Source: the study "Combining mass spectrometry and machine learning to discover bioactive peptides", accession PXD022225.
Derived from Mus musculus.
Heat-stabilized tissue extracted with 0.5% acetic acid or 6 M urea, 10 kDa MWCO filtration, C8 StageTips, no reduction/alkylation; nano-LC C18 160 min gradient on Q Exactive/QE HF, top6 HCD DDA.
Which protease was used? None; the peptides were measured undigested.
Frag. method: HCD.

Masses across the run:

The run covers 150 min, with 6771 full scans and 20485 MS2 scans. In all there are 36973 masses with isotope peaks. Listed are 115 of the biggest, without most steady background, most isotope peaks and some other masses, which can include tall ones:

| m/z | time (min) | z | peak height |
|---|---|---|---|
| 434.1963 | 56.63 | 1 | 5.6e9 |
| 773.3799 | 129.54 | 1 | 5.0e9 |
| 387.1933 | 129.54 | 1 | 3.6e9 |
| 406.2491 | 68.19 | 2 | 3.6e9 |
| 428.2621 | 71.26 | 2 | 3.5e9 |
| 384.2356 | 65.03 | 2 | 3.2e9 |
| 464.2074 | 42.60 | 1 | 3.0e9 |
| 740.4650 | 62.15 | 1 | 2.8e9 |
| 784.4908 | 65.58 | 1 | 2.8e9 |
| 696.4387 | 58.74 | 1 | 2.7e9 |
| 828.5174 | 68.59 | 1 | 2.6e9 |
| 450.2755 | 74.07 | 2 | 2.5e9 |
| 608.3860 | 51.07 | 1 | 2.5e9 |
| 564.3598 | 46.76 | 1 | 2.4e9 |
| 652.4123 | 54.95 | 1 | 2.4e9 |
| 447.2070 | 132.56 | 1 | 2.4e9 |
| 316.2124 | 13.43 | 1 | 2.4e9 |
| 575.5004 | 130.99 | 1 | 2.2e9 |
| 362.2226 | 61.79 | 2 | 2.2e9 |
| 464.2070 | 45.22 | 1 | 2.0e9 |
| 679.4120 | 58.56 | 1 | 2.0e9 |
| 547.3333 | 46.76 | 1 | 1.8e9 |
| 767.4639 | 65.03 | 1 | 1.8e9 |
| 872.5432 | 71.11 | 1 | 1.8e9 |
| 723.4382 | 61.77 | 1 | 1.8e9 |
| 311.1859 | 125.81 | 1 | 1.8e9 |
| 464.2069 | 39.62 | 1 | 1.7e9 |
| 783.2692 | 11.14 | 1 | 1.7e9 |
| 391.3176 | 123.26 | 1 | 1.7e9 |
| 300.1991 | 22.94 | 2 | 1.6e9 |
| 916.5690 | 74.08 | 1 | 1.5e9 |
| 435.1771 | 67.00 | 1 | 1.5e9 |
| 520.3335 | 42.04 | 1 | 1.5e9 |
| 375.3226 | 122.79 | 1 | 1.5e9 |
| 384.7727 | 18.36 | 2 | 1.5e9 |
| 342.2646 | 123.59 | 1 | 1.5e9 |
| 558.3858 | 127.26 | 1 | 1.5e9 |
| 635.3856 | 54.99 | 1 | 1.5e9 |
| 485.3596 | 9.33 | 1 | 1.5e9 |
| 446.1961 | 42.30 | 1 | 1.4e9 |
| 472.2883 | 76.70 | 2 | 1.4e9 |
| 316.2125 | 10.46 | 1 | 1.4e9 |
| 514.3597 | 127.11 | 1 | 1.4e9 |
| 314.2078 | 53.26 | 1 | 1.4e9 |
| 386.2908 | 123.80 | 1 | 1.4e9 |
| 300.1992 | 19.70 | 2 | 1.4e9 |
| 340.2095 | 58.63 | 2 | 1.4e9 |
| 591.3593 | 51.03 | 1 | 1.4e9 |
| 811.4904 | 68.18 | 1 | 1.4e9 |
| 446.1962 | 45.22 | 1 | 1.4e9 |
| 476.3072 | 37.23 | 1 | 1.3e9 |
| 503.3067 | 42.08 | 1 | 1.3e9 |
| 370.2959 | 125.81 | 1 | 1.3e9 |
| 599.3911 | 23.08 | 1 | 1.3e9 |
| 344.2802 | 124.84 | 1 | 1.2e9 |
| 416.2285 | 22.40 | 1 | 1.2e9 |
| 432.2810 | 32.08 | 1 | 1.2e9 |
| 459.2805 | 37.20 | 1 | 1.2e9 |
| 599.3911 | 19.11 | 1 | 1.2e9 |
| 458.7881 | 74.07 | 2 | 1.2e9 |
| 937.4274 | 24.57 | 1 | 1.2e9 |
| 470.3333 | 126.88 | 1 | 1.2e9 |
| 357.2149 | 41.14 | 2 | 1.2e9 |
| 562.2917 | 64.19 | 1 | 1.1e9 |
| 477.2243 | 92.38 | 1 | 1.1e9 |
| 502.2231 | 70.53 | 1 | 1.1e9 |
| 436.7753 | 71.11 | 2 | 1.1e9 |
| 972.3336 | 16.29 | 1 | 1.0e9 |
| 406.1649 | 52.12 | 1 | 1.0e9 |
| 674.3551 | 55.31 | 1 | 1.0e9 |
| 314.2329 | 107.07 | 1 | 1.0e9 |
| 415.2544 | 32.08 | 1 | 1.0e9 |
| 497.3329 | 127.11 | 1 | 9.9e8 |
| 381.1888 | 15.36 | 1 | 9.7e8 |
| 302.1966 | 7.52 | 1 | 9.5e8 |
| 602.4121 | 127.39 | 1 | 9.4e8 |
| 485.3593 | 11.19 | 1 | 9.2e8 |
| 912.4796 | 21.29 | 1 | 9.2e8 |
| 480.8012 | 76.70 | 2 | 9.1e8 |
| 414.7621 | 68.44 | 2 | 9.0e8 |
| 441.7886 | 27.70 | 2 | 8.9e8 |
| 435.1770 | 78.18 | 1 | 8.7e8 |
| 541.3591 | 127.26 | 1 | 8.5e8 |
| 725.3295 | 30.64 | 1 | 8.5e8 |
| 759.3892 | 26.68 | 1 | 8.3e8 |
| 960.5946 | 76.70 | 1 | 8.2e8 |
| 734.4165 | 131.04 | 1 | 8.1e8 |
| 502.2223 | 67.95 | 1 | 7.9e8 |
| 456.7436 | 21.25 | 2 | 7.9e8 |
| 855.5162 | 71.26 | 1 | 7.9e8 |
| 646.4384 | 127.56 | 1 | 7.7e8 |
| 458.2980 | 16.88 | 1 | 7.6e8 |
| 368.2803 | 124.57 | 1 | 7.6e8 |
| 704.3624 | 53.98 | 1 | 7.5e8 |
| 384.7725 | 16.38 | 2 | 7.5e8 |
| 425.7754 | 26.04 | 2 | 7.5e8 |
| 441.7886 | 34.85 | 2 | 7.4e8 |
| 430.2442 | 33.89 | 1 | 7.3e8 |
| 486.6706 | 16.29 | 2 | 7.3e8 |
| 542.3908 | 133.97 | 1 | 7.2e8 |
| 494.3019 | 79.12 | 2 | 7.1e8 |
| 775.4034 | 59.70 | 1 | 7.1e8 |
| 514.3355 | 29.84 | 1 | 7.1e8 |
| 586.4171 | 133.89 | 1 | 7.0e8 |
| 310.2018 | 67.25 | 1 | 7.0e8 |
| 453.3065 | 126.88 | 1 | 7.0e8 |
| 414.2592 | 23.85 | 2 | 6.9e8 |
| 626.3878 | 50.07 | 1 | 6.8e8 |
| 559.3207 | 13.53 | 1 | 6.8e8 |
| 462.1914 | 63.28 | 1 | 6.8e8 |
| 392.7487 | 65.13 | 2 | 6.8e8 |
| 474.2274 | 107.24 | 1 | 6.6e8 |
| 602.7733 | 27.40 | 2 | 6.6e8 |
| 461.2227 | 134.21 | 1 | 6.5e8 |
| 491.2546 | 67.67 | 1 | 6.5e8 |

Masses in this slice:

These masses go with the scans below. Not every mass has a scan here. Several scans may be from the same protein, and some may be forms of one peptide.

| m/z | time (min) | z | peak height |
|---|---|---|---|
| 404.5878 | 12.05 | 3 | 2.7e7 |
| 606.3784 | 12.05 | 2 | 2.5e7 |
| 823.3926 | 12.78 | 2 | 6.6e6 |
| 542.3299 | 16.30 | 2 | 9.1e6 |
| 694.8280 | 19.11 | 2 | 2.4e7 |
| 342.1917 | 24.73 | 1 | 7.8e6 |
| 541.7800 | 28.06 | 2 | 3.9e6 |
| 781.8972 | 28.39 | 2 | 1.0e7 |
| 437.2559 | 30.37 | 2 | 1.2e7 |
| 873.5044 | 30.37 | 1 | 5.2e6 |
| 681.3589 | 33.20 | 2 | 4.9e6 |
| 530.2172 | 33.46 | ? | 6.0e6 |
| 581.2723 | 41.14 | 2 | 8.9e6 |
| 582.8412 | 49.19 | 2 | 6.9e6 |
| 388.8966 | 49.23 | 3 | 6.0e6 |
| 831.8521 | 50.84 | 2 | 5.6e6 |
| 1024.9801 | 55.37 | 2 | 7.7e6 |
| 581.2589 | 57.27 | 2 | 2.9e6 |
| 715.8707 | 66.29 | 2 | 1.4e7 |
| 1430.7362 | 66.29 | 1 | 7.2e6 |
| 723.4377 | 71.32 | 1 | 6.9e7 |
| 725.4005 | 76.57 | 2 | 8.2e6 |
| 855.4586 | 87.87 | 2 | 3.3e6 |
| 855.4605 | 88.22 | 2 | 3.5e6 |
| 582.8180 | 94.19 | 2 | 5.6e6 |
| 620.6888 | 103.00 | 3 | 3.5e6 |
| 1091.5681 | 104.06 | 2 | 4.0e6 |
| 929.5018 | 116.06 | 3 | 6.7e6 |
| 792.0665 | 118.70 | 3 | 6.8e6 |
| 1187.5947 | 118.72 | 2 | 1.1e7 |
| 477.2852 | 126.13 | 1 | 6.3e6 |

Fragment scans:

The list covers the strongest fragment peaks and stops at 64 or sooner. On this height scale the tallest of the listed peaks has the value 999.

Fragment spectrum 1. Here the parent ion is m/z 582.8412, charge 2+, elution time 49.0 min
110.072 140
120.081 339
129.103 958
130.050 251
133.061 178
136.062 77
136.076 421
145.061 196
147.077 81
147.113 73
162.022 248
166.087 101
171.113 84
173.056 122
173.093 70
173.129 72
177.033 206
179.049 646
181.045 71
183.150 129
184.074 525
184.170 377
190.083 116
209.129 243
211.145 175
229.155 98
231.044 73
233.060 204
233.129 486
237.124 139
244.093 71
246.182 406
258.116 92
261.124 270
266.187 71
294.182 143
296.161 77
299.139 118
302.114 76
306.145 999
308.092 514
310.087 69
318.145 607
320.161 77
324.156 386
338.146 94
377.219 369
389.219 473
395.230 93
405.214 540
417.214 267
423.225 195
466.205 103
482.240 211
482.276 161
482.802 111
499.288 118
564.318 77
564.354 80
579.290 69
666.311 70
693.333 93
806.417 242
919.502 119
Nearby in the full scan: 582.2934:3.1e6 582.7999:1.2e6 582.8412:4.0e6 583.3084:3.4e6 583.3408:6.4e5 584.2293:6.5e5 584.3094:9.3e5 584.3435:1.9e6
Likeliest peptide: AEHQINLIKV (90%)
Protein: Small ribosomal subunit protein eS12 (Rps12, P63323)
Peak annotations:
mz,ion
246.18,y2
806.42,b7
110.07,Imm-H
919.50,b8
482.80,y8(2+)
466.21,b4
229.16,y2-17
338.15,b3
693.33,b6
173.09,a2
579.29,b5

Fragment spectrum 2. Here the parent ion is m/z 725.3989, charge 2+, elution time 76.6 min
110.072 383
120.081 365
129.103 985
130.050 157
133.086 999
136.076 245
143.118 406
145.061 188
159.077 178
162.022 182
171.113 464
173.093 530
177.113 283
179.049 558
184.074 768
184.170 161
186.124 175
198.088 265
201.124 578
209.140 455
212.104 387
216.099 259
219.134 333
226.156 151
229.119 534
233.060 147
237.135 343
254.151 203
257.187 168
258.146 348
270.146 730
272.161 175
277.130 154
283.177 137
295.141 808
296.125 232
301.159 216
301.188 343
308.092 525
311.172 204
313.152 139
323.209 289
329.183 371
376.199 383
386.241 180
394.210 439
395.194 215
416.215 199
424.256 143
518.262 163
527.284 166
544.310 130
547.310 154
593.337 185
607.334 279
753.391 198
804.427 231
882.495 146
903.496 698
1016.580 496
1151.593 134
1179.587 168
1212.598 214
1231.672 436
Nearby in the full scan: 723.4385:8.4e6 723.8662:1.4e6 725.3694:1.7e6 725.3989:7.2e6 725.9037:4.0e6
Likeliest peptide: KTGVTGPYVLGTGLS (90%)
Protein: ATP synthase peripheral stalk subunit b, mitochondrial (Atp5pb, Q9CQQ7)
Peak annotations:
mz,ion
270.15,b3-17
903.50,b9
201.12,y2-18
1016.58,b10
1231.67,b13
329.18,int. LGTG
258.15,y3-18
219.13,y2
607.33,b13-18(2+)
198.09,int. GTG-18
216.10,int. GTG
136.08,Imm-Y
804.43,b8
254.15,int. LGT-18
416.22,y5-18
386.24,b4
272.16,int. LGT
527.28,b6-17
547.31,y6
544.31,b6

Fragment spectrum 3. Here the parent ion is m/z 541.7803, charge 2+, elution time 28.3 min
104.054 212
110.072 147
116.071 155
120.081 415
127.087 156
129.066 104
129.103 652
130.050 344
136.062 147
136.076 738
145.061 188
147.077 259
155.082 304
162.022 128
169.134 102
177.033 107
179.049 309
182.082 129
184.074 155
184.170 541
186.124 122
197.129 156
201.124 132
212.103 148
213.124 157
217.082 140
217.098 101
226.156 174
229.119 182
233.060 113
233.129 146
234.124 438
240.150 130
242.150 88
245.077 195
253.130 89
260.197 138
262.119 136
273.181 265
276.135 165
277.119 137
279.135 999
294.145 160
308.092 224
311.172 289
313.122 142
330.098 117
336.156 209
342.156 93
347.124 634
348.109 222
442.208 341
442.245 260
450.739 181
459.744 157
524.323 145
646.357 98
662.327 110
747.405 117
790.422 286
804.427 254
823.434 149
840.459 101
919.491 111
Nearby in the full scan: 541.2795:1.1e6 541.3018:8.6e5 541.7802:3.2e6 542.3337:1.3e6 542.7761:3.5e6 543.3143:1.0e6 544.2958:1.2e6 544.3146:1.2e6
Likeliest peptide: YPKTGVTGPY (99%)
Protein: ATP synthase peripheral stalk subunit b, mitochondrial (Atp5pb, Q9CQQ7)
Peak annotations:
mz,ion
279.14,y2
136.08,Imm-Y
804.43,b8
336.16,y3
233.13,a2
182.08,y1
747.41,b7
919.49,y9
646.36,b6

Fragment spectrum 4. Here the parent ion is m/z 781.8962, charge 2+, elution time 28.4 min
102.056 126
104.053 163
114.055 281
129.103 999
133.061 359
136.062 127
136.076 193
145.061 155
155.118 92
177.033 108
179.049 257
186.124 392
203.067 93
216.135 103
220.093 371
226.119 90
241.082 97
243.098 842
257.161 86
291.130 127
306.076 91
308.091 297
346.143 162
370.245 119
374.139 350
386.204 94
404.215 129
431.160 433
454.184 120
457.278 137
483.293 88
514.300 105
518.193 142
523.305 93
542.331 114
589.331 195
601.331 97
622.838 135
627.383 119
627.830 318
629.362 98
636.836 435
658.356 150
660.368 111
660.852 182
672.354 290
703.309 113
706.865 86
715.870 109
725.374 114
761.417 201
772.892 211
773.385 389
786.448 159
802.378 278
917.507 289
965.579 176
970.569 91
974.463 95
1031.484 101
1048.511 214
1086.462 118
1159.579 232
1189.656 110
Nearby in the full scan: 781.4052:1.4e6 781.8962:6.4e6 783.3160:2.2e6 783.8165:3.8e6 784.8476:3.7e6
Likeliest peptide: [Acetyl]-AEMGSKGVTAGKIASN (99%)
Protein: Myc box-dependent-interacting protein 1 (Bin1, O08539)
Peak annotations:
mz,ion
243.10,b2
636.84,b13(2+)
431.16,b4
186.12,int. KG
773.39,precursor-17(2+)
220.09,y2
133.06,y1
374.14,b3
627.83,b13-18(2+)
672.35,b14(2+)
917.51,y10
114.06,b1
802.38,b8
1159.58,b12
772.89,precursor-18(2+)
761.42,y8
589.33,y6
660.85,y14(2+)
104.05,Imm-M
346.14,a3
145.06,int. GS
518.19,b5
404.22,y4
291.13,y3
102.06,Imm-E
370.25,int. AGKI
725.37,y15(2+)
703.31,b7
660.37,y7
1189.66,y13
715.87,b15(2+)
514.30,y5-18
216.14,int. SK
1031.48,b11
974.46,b10
386.20,y4-18
203.07,y2-17
523.31,y11(2+)
706.87,b15-18(2+)
257.16,int. AGK

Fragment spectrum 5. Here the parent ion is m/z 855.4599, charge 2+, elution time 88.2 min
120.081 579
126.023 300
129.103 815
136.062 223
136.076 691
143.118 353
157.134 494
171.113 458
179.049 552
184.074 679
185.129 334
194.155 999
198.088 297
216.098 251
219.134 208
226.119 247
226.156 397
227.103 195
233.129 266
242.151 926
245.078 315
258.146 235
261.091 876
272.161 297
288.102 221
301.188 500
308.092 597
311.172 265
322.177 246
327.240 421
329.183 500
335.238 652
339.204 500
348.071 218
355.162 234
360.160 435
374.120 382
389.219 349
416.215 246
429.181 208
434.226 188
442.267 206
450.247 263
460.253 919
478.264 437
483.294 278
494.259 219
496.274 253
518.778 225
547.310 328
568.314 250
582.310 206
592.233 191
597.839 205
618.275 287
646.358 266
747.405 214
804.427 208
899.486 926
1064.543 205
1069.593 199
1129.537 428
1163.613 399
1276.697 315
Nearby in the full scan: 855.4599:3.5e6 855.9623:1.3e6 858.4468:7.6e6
Relative to scan 2, the neutral mass is about 260.12 Da heavier. The peaks in common include that scan's y2 and y6. Shifted by that mass: that scan's b4 to 646.36 (b6 here), b6 to 804.43 (b8 here), b8 to 1064.54 (b10 here), b9 to 1163.61 (b11 here), b10 to 1276.70 (b12 here).
Likeliest peptide: YPKTGVTGPYVLGTGLS (99%)
Protein: ATP synthase peripheral stalk subunit b, mitochondrial (Atp5pb, Q9CQQ7)
Peak annotations:
mz,ion
136.08,Imm-Y
1163.61,b11
389.22,b3
547.31,y6
1276.70,b12
646.36,b6
233.13,a2
416.22,y5-18
258.15,y3-18
747.41,b7
219.13,y2
804.43,b8
582.31,b11(2+)
1064.54,b10
434.23,y5

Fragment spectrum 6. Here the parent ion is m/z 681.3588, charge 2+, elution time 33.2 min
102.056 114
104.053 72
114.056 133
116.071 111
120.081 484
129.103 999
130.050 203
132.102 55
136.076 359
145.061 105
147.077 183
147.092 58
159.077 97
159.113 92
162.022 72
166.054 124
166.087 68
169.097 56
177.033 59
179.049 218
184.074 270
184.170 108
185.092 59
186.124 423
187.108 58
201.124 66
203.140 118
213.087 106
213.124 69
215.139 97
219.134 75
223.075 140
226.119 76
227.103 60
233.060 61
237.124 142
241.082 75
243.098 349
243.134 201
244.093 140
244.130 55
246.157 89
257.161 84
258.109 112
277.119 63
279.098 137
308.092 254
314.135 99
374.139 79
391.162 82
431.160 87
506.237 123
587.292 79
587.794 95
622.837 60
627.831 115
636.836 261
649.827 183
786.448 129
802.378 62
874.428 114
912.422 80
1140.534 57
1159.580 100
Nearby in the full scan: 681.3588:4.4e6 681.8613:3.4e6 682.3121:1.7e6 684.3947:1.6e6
Relative to scan 4, this peptide measures about 201.07 Da lighter. Shared peaks include scan 4's b1, b2, b3, b4, b8, b12 and b13(2+). Moved by the same mass: that scan's y4 to 203.14 (y2 here).
Likeliest peptide: [Acetyl]-AEMGSKGVTAGKIA (99%)
Protein: Myc box-dependent-interacting protein 1 (Bin1, O08539)
Peak annotations:
mz,ion
243.10,b2
636.84,b13(2+)
114.06,b1
203.14,y2
627.83,b13-18(2+)
102.06,Imm-E
1159.58,b12
431.16,b4
374.14,b3
104.05,Imm-M
802.38,b8

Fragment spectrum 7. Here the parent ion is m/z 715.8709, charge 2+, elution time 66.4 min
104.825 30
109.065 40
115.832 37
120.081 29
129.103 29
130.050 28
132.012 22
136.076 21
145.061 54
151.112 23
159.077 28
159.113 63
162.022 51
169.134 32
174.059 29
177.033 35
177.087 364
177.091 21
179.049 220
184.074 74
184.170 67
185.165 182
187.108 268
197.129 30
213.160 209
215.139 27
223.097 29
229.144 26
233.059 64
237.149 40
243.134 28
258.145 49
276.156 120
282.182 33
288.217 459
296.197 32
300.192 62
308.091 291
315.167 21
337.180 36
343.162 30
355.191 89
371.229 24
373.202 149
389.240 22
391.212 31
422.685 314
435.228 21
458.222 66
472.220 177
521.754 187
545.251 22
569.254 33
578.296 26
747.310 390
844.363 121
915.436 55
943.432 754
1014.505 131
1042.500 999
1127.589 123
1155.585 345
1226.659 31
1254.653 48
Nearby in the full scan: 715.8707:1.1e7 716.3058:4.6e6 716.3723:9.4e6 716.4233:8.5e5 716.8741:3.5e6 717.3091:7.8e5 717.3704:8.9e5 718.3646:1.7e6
Likeliest peptide: [Acetyl]-MNTRSDPVVIVSA (99%)
Protein: Acetyl-Coenzyme A acetyltransferase 3 (Acat3, Q80X81)
Peak annotations:
mz,ion
1042.50,b9
943.43,b8
747.31,b6
177.09,y2
1155.59,b10
422.69,b7(2+)
187.11,int. VS
213.16,int. VI
521.75,b9(2+)
185.17,int. VI-28
472.22,b8(2+)
1014.51,a9
1127.59,a10
844.36,b7
276.16,y3
159.11,int. VS-28
300.19,int. IVS
915.44,a8
258.15,y3-18
1254.65,b11
282.18,int. IVS-18
169.13,int. PV-28
296.20,int. PVV
1226.66,a11
197.13,int. PV
174.06,b1
159.08,y2-18
578.30,b10(2+)
371.23,y4-18
389.24,y4
545.25,b4

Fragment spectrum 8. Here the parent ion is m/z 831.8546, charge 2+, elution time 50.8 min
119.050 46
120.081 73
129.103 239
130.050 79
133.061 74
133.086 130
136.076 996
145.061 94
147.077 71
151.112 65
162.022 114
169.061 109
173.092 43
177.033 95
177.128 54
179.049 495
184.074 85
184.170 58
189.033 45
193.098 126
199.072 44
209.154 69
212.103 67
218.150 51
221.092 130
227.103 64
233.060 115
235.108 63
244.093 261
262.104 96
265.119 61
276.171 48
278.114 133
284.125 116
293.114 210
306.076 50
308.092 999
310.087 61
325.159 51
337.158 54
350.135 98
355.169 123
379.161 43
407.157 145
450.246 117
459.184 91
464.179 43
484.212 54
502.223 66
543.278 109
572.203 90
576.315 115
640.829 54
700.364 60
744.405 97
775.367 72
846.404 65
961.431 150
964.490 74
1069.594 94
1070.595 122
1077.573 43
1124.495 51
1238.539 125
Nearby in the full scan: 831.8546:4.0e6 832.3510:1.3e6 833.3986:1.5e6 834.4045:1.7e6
Likeliest peptide: ATMKDDLADYGGYEGG (99%)
Protein: Eukaryotic translation initiation factor 3 subunit J-A (Eif3j1, Q3UGC7) (or a close relative)
Peak annotations:
mz,ion
136.08,Imm-Y
244.09,y3-18
961.43,b9
407.16,y4-18
278.11,int. YGG
1238.54,b12
350.14,int. ADY
262.10,y3
133.06,y2
775.37,b7
846.40,b8
1124.50,b10
173.09,b2
464.18,y5-18

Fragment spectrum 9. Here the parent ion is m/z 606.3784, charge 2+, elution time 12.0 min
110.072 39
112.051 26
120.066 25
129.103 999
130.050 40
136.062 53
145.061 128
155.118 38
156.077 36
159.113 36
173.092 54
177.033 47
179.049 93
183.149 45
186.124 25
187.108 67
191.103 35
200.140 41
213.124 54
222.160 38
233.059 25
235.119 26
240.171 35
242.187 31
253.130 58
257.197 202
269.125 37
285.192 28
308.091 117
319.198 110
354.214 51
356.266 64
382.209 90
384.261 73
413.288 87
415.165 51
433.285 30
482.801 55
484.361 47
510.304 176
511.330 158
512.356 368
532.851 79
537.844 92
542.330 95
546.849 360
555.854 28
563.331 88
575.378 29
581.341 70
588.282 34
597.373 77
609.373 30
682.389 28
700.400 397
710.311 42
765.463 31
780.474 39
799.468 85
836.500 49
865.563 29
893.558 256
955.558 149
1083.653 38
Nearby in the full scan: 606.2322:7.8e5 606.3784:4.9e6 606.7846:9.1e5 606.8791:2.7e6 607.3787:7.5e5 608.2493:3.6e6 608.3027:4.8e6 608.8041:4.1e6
Likeliest peptide: KKGVVPGGGLKAT (99%)
Protein: Eukaryotic translation initiation factor 3 subunit J-A (Eif3j1, Q3UGC7) (or a close relative)
Peak annotations:
mz,ion
700.40,y8
512.36,b5
546.85,b12(2+)
893.56,b10
257.20,b2
510.30,int. PGGGLK
511.33,b11(2+)
955.56,y11
319.20,y3
542.33,y12(2+)
537.84,b12-18(2+)
382.21,int. PGGGL
413.29,b4
799.47,y9
597.37,precursor-18(2+)
384.26,int. KGVV
173.09,y2-18
484.36,a5
200.14,int. KA
780.47,b9
1083.65,y12
269.13,int. PGGG
240.17,b2-17
191.10,y2
242.19,int. LK
865.56,a10
285.19,int. KGV
682.39,y8-18
186.12,int. KG
120.07,y1

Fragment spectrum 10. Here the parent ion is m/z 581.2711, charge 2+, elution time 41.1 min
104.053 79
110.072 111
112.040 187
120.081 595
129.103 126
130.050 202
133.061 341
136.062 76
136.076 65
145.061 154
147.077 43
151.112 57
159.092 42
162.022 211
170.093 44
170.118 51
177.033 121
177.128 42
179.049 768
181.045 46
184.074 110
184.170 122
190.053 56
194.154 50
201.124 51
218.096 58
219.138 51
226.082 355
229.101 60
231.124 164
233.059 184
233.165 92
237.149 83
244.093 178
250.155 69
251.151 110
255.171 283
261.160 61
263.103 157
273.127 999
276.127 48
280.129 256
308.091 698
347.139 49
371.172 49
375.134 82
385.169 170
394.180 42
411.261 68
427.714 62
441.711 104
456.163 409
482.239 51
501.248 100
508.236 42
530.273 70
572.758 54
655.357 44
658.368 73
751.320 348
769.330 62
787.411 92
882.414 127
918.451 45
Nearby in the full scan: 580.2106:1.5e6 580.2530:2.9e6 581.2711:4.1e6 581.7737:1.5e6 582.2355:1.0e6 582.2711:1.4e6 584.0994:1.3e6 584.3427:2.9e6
Likeliest peptide: [Acetyl]-SNMEKHLFN (99%)
Protein: Charged multivesicular body protein 1B1 (Chmp1b1, Q99LU0) (or a close relative)
Peak annotations:
mz,ion
120.08,Imm-F
226.08,b2-18
751.32,b6-18
133.06,y1
280.13,y2
130.05,b1
244.09,b2
385.17,b6(2+)
263.10,y2-17
882.41,b7
110.07,Imm-H
441.71,b7(2+)
787.41,y6
375.13,b3
104.05,Imm-M
658.37,y5
530.27,y4
769.33,b6
572.76,precursor-17(2+)
347.14,a3
918.45,y7
508.24,y8-17(2+)

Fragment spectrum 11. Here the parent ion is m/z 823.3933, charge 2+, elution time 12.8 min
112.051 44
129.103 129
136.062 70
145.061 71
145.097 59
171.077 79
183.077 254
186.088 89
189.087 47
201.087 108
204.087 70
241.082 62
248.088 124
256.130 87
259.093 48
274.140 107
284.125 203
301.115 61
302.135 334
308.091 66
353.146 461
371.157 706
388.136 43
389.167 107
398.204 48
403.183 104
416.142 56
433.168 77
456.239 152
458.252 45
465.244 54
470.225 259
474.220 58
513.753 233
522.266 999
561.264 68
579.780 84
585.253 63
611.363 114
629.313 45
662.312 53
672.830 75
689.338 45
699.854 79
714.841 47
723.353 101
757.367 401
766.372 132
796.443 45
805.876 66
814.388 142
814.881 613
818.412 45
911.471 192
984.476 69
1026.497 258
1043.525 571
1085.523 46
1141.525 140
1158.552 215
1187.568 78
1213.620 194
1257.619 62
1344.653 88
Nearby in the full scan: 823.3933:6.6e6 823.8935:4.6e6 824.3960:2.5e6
Likeliest peptide: [Acetyl]-SATSVDPQRTKGQDN (99%)
Protein: YTH domain-containing family protein 1 (Ythdf1, P59326)
Peak annotations:
mz,ion
522.27,y9(2+)
371.16,b4-18
814.88,precursor-17(2+)
1043.53,y9
757.37,b14(2+)
302.14,b3
470.23,b5-18
1026.50,y9-17
183.08,b2-18
513.75,y9-17(2+)
1158.55,y10
284.13,b3-18
1213.62,b11
814.39,precursor-18(2+)
1141.53,y10-17
248.09,y2
611.36,int. PQRTK
201.09,b2
274.14,a3
389.17,b4
403.18,int. TSVD
723.35,y13(2+)
186.09,int. GQ
1344.65,y12
579.78,y10(2+)
171.08,int. TS-18
699.85,b13(2+)
433.17,y4
672.83,y12(2+)
984.48,b9
561.26,y5
585.25,b6-18
1257.62,y11
301.12,int. GQD
416.14,y4-17
662.31,y6
714.84,y13-17(2+)
189.09,int. TS
1085.52,b10
818.41,y7
629.31,y11(2+)

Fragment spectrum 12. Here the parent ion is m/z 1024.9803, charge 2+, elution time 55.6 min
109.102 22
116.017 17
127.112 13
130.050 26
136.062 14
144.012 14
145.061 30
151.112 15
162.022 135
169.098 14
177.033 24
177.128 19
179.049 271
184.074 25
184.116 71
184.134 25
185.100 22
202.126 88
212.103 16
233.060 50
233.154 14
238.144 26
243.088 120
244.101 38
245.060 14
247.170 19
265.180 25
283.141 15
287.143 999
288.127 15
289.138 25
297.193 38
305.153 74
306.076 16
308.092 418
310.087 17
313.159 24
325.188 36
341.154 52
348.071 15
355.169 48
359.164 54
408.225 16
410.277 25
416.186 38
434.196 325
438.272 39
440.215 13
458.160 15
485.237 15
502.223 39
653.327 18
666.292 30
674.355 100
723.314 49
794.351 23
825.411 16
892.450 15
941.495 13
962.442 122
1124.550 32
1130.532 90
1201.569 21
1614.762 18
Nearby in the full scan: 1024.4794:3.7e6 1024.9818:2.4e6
Likeliest peptide: no confident match

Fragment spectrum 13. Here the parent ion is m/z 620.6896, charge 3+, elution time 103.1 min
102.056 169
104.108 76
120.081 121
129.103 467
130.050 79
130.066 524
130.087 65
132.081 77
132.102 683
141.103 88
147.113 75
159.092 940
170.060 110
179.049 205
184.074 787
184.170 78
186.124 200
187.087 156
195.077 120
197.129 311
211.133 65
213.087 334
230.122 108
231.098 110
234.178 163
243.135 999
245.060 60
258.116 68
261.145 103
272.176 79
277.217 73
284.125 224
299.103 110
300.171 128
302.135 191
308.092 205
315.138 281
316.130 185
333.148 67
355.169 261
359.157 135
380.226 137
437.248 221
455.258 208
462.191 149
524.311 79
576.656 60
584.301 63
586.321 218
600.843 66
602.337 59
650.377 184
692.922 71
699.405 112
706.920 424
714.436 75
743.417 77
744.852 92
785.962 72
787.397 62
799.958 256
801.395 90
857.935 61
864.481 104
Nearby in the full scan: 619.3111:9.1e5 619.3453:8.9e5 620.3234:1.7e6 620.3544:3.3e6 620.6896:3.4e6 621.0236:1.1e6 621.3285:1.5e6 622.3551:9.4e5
Likeliest peptide: unknown

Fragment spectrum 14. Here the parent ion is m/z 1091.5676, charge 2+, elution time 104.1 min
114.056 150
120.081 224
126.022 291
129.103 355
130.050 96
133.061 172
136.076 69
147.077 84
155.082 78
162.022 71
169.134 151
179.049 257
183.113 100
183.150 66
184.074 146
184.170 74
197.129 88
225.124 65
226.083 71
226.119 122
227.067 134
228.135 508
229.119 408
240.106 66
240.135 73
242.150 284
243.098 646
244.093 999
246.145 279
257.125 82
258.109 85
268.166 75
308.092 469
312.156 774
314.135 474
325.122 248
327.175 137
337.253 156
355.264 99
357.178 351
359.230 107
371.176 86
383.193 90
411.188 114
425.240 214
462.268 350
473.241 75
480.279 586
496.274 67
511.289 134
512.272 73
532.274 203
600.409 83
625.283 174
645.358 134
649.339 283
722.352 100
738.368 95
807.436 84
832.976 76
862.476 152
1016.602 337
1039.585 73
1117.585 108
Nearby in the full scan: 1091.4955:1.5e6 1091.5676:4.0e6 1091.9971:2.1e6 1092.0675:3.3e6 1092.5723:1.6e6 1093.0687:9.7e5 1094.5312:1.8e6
Likeliest peptide: [Acetyl]-AEAPVDLSTGDNLEQKILQV (90%)
Protein: Z-DNA-binding protein 1 (Zbp1, Q9QY24)
Peak annotations:
mz,ion
243.10,b2
228.14,y2-18
314.14,b3
229.12,y2-17
246.15,y2
625.28,b6
114.06,b1
411.19,b4
359.23,y3
738.37,b7
383.19,a4
600.41,y5

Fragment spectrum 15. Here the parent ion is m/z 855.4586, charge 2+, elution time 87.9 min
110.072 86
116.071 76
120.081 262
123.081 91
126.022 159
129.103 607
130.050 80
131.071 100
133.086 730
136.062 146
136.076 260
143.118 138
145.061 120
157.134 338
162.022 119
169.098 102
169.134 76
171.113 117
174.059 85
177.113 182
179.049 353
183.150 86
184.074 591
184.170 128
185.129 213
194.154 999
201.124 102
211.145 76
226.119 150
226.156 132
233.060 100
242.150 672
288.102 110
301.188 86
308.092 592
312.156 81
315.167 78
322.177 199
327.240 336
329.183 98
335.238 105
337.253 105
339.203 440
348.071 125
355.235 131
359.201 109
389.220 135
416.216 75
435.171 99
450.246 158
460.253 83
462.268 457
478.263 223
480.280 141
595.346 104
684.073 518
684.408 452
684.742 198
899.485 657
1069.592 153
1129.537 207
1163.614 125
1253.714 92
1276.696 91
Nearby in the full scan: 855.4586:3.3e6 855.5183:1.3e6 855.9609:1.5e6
The same precursor as scan 5 and at about the same time. Recurring here: scan 5's b3, b11 and b12.
Likeliest peptide: YPKTGVTGPYVLGTGLS (60%); alternatively another sequence or form (40%)
Protein: ATP synthase peripheral stalk subunit b, mitochondrial (Atp5pb, Q9CQQ7), if the peptide is right
Peak annotations:
mz,ion
136.08,Imm-Y
389.22,b3
1163.61,b11
201.12,y2-18
1276.70,b12
416.22,y5-18

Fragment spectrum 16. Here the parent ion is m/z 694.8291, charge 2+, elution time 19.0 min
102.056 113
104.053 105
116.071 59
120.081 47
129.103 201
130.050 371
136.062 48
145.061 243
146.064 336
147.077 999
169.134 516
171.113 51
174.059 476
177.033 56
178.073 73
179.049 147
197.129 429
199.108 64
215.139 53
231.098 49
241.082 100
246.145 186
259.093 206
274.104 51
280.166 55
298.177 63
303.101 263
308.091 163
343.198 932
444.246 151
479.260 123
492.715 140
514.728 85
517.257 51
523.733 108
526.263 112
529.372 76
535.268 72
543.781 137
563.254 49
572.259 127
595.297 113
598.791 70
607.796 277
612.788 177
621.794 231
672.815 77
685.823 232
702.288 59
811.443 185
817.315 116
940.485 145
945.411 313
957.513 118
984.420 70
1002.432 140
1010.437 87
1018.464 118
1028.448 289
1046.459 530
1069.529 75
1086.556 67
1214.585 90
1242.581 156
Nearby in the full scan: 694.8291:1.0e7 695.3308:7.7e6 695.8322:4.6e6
Likeliest peptide: [Acetyl]-MEEGGRDKTPVQ (99%)
Protein: 26S proteasome non-ATPase regulatory subunit 2 (Psmd2, Q8VDM4)
Peak annotations:
mz,ion
147.08,y1
343.20,y3
1046.46,b9
169.13,int. PV-28
174.06,b1
197.13,int. PV
130.05,y1-17
146.06,a1
945.41,b8
1028.45,b9-18
303.10,b2
685.82,precursor-18(2+)
621.79,b11(2+)
259.09,int. EE
246.15,y2
612.79,b11-18(2+)
1242.58,b11
444.25,y4
940.49,y9-17
543.78,y10(2+)
572.26,b10(2+)
479.26,y9(2+)
957.51,y9
1018.46,a9
817.32,b7
102.06,Imm-E
523.73,b9(2+)
104.05,Imm-M
241.08,int. EE-18
1214.59,a11
514.73,b9-18(2+)
1069.53,y10-17
535.27,y10-17(2+)
1086.56,y10
199.11,int. TP
298.18,int. TPV
702.29,b6
280.17,int. TPV-18
171.11,int. TP-28
231.10,int. EE-28
563.25,b10-18(2+)

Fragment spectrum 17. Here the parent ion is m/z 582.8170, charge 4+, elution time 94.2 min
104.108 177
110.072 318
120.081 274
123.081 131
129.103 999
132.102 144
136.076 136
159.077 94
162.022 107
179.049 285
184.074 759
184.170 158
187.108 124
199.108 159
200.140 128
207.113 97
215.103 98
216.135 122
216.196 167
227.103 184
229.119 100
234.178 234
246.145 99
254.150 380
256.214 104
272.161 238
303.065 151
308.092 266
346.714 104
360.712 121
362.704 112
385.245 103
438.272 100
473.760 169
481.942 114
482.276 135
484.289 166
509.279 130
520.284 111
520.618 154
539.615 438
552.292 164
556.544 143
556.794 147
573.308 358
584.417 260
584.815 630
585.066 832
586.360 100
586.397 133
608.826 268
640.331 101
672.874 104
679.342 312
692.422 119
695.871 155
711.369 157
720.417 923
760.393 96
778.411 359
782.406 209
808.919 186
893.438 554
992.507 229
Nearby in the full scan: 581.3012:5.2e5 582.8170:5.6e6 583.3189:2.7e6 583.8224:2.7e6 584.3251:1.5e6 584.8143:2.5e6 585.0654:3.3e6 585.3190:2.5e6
Likeliest peptide: none found

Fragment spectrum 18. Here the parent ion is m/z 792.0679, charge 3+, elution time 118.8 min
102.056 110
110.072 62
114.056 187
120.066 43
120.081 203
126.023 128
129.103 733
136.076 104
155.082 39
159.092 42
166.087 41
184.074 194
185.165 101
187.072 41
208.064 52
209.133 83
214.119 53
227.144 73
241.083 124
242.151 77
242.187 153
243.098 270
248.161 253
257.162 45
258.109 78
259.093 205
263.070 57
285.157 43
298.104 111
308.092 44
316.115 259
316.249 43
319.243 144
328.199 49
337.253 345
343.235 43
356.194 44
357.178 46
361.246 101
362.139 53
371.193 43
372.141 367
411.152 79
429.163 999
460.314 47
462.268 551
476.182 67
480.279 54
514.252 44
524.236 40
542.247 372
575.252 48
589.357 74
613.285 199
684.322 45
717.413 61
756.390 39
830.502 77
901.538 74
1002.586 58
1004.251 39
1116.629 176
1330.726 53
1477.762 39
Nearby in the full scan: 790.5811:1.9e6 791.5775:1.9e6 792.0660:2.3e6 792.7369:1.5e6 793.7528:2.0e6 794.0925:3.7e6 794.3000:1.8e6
Likeliest peptide: [Acetyl]-AEEGIAAGGVM[Oxidation]DVNTALQEVLKT (99%)
Protein: Small ribosomal subunit protein eS12 (Rps12, P63323)
Peak annotations:
mz,ion
429.16,b4
542.25,b5
372.14,b3
243.10,b2
316.12,int. EEG
248.16,y2
259.09,int. EE
613.29,b6
114.06,b1
1116.63,y10
242.19,int. LK
241.08,int. EE-18
298.10,int. EEG-18
102.06,y1-18
361.25,y3
411.15,b4-18
258.11,int. QE
830.50,y7
242.15,int. LQ
901.54,y8
589.36,y5
476.18,int. M[Oxidation]DVN
717.41,y6
1002.59,y9
263.07,int. M[Oxidation]D
214.12,int. VN
362.14,int. VM[Oxidation]D
1330.73,y12
460.31,y4
357.18,int. QEV
684.32,b7
514.25,a5
343.24,y3-18
371.19,int. LQE
285.16,int. AGGV
120.07,y1
187.07,int. EG
524.24,b5-18
1477.76,y13

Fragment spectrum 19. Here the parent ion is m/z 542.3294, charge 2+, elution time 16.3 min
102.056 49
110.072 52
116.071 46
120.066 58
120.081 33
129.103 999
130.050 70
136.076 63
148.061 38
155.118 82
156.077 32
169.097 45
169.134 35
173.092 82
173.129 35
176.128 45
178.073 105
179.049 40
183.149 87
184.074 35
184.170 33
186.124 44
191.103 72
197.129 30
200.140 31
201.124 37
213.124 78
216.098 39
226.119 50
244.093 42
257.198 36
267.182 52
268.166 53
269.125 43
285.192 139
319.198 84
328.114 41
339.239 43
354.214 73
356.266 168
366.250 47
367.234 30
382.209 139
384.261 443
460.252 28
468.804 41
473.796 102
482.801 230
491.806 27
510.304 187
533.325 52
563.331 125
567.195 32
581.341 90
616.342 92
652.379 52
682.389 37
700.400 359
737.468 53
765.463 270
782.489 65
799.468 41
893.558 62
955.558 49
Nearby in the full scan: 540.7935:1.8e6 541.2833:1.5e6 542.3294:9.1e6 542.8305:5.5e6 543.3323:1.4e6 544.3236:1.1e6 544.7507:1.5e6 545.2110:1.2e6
Compared with scan 9, this peptide measures about 128.10 Da lighter. The peaks in common include scan 9's y1, y2, y3, y8, y9 and y11. Moved by the same mass, divided by the ion's charge: scan 9's b4 to 285.19 (b3 here), b5 to 384.26 (b4 here), b9 to 652.38 (b8 here), b10 to 765.46 (b9 here), b12(2+) to 482.80 (b11(2+) here).
Likeliest peptide: KGVVPGGGLKAT (99%)
Protein: Eukaryotic translation initiation factor 3 subunit J-A (Eif3j1, Q3UGC7) (or a close relative)
Peak annotations:
mz,ion
384.26,b4
700.40,y8
765.46,b9
482.80,b11(2+)
510.30,int. PGGGLK
356.27,a4
285.19,b3
382.21,int. PGGGL
473.80,b11-18(2+)
319.20,y3
173.09,y2-18
191.10,y2
893.56,b10
120.07,y1
268.17,b3-17
737.47,a9
652.38,b8
533.33,precursor-18(2+)
267.18,b3-18
102.06,y1-18
955.56,y11
366.25,b4-18
169.10,b2-17
186.12,b2
269.13,int. PGGG
799.47,y9
682.39,y8-18
257.20,a3
169.13,int. VP-28
200.14,int. KA
367.23,b4-17
197.13,int. VP

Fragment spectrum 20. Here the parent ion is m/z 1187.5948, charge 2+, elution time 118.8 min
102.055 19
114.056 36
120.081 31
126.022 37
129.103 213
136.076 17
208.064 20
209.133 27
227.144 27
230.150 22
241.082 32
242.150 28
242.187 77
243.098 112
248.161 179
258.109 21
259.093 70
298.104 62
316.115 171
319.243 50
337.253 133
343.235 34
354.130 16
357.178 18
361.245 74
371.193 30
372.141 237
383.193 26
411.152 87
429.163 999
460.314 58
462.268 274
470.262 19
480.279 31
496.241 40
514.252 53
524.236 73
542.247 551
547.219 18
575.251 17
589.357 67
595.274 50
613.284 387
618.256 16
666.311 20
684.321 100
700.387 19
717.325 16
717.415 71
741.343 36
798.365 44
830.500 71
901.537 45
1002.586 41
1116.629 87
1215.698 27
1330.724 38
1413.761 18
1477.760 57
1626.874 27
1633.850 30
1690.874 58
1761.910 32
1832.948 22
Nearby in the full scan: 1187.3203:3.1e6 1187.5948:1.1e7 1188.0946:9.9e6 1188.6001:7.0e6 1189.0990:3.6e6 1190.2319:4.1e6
The same neutral mass as scan 18, at another charge and at about the same time. The peaks in common include scan 18's y5, y6, y7, y8, y9, y10, y12 and y13.
Likeliest peptide: [Acetyl]-AEEGIAAGGVM[Oxidation]DVNTALQEVLKT (99%)
Protein: Small ribosomal subunit protein eS12 (Rps12, P63323)
Peak annotations:
mz,ion
429.16,b4
542.25,b5
613.28,b6
372.14,b3
248.16,y2
316.12,int. EEG
243.10,b2
684.32,b7
411.15,b4-18
1116.63,y10
242.19,int. LK
361.25,y3
524.24,b5-18
717.42,y6
830.50,y7
259.09,int. EE
589.36,y5
298.10,int. EEG-18
460.31,y4
1690.87,y16
1477.76,y13
514.25,a5
595.27,b6-18
901.54,y8
798.37,b9
1002.59,y9
1330.72,y12
114.06,b1
741.34,b8
343.24,y3-18
241.08,int. EE-18
1761.91,y17
1633.85,y15
371.19,int. LQE
242.15,int. LQ
1215.70,y11
1626.87,y16-64
230.15,y2-18
1832.95,y18
258.11,int. QE
666.31,b7-18
102.06,y1-18
470.26,int. LQEV
700.39,y6-17
357.18,int. QEV
1413.76,y13-64
354.13,b3-18

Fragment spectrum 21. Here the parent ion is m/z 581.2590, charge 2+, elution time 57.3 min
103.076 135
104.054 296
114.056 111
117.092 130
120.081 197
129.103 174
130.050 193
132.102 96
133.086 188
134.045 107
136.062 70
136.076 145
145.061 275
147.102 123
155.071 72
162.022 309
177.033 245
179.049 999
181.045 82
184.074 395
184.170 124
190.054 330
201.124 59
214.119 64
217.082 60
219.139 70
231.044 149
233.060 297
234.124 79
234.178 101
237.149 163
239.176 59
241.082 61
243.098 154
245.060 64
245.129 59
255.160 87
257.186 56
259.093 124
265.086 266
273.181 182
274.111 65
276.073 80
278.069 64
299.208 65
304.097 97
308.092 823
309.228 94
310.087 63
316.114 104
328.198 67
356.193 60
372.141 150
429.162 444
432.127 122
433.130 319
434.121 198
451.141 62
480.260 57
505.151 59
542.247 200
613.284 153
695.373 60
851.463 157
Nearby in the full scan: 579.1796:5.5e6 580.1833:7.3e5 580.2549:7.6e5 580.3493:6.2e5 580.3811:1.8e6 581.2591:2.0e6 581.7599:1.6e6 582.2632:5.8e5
Compared with scan 20, the neutral mass is about 1212.67 Da lighter. Recurring here: that scan's b1, b2, b3, b4, b5 and b6. Moved by the same mass: that scan's y13 to 265.09 (y2 here).
Likeliest peptide: [Acetyl]-AEEGIAAGGVMD (99%)
Protein: Small ribosomal subunit protein eS12 (Rps12, P63323)
Peak annotations:
mz,ion
429.16,b4
104.05,Imm-M
265.09,y2
542.25,b5
243.10,b2
613.28,b6
372.14,b3
114.06,b1
134.05,y1

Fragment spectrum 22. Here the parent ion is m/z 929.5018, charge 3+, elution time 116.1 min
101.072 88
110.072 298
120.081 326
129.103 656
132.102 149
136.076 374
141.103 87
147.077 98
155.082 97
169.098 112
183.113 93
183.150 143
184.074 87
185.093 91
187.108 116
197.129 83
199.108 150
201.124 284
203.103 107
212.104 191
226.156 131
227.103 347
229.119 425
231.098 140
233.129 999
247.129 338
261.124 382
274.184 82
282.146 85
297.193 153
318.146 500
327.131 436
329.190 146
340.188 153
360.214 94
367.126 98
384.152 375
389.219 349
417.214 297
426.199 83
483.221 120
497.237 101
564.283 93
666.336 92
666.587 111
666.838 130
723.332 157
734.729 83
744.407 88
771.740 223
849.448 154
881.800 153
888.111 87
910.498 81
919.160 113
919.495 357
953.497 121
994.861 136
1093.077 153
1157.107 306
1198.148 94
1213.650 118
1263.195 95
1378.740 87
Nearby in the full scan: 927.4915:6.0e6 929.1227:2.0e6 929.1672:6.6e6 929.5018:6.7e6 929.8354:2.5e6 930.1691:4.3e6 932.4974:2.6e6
Likeliest peptide: unknown

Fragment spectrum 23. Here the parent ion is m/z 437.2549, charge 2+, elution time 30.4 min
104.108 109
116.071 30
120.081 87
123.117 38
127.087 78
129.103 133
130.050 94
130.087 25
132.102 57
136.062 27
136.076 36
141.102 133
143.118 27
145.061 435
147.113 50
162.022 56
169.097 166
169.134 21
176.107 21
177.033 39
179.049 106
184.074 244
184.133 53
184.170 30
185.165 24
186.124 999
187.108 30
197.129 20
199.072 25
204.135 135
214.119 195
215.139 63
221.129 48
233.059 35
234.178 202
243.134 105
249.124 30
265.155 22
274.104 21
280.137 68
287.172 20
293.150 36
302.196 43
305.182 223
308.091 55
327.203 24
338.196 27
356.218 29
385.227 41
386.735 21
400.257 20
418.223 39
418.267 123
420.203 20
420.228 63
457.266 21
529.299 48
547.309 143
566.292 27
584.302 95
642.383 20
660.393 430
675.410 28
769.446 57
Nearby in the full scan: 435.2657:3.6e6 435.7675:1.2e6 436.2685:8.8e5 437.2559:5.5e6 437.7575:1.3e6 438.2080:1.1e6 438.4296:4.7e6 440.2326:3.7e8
Likeliest peptide: NVLELTGK (99%)
Protein: Glutamine amidotransferase-like class 1 domain-containing protein 3, mitochondrial (Gatd3, Q9D172)
Peak annotations:
mz,ion
186.12,a2
660.39,y6
305.18,y3
214.12,b2
547.31,y5
204.14,y2
129.10,y1-18
418.27,y4
243.13,int. LE
215.14,int. LT
147.11,y1
529.30,y5-18
187.11,y2-17
356.22,int. LEL
130.09,y1-17
327.20,b3
265.16,y5-18(2+)
457.27,int. LELT
400.26,y4-18
197.13,int. LT-18
642.38,y6-18
287.17,y3-18

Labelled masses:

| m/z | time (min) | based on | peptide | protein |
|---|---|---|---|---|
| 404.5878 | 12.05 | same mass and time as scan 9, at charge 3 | KKGVVPGGGLKAT | Eif3j1 (or a close relative) |
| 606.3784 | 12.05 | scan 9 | KKGVVPGGGLKAT | Eif3j1 (or a close relative) |
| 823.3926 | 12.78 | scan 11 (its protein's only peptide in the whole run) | [Acetyl]-SATSVDPQRTKGQDN | Ythdf1 (rests on one peptide) |
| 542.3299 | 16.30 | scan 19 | KGVVPGGGLKAT | Eif3j1 (or a close relative) |
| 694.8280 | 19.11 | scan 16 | [Acetyl]-MEEGGRDKTPVQ | Psmd2 |
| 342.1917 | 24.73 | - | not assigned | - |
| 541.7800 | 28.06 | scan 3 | YPKTGVTGPY | Atp5pb |
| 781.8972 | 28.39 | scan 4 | [Acetyl]-AEMGSKGVTAGKIASN | Bin1 |
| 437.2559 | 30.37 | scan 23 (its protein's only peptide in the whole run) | NVLELTGK | Gatd3 (rests on one peptide) |
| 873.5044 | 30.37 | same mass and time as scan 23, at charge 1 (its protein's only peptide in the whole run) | NVLELTGK | Gatd3 (rests on one peptide) |
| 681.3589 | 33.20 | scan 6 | [Acetyl]-AEMGSKGVTAGKIA | Bin1 |
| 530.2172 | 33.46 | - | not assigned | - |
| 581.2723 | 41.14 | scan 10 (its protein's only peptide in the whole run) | [Acetyl]-SNMEKHLFN | Chmp1b1 (or a close relative) (rests on one peptide) |
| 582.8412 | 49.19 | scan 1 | AEHQINLIKV | Rps12 |
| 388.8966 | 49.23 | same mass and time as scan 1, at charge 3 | AEHQINLIKV | Rps12 |
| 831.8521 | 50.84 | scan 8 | ATMKDDLADYGGYEGG | Eif3j1 (or a close relative) |
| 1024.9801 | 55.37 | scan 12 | not assigned | - |
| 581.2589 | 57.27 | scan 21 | [Acetyl]-AEEGIAAGGVMD | Rps12 |
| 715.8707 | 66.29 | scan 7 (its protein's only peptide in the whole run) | [Acetyl]-MNTRSDPVVIVSA | Acat3 (rests on one peptide) |
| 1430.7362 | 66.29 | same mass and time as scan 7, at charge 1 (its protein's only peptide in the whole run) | [Acetyl]-MNTRSDPVVIVSA | Acat3 (rests on one peptide) |
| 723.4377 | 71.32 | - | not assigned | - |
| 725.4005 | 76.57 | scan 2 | KTGVTGPYVLGTGLS | Atp5pb |
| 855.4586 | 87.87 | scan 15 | YPKTGVTGPYVLGTGLS (uncertain) | Atp5pb, if the peptide is right |
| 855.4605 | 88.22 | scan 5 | YPKTGVTGPYVLGTGLS | Atp5pb |
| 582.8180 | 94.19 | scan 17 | not assigned | - |
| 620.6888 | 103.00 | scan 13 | not assigned | - |
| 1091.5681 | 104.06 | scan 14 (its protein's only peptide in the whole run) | [Acetyl]-AEAPVDLSTGDNLEQKILQV | Zbp1 (rests on one peptide) |
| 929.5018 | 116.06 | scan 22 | not assigned | - |
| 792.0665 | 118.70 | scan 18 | [Acetyl]-AEEGIAAGGVM[Oxidation]DVNTALQEVLKT | Rps12 |
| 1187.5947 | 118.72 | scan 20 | [Acetyl]-AEEGIAAGGVM[Oxidation]DVNTALQEVLKT | Rps12 |
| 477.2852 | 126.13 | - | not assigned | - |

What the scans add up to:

- Scans 1, 18, 20 and 21: 3 peptides of Small ribosomal subunit protein eS12 (Rps12, P63323). These scans cover residues 2-24 and 70-79 of its 132 residues.
- Scans 2, 3 and 5: 3 peptides of ATP synthase peripheral stalk subunit b, mitochondrial (Atp5pb, Q9CQQ7). These scans cover residues 68-84 of its 256 residues. Scan 15 may belong here too.
- Scans 4 and 6: 2 peptides of Myc box-dependent-interacting protein 1 (Bin1, O08539). These scans cover residues 2-17 of its 588 residues.
- Scans 8, 9 and 19: 3 peptides of Eukaryotic translation initiation factor 3 subunit J-A (Eif3j1, Q3UGC7). These scans cover residues 226-252 of its 261 residues. Each could also come from a close relative.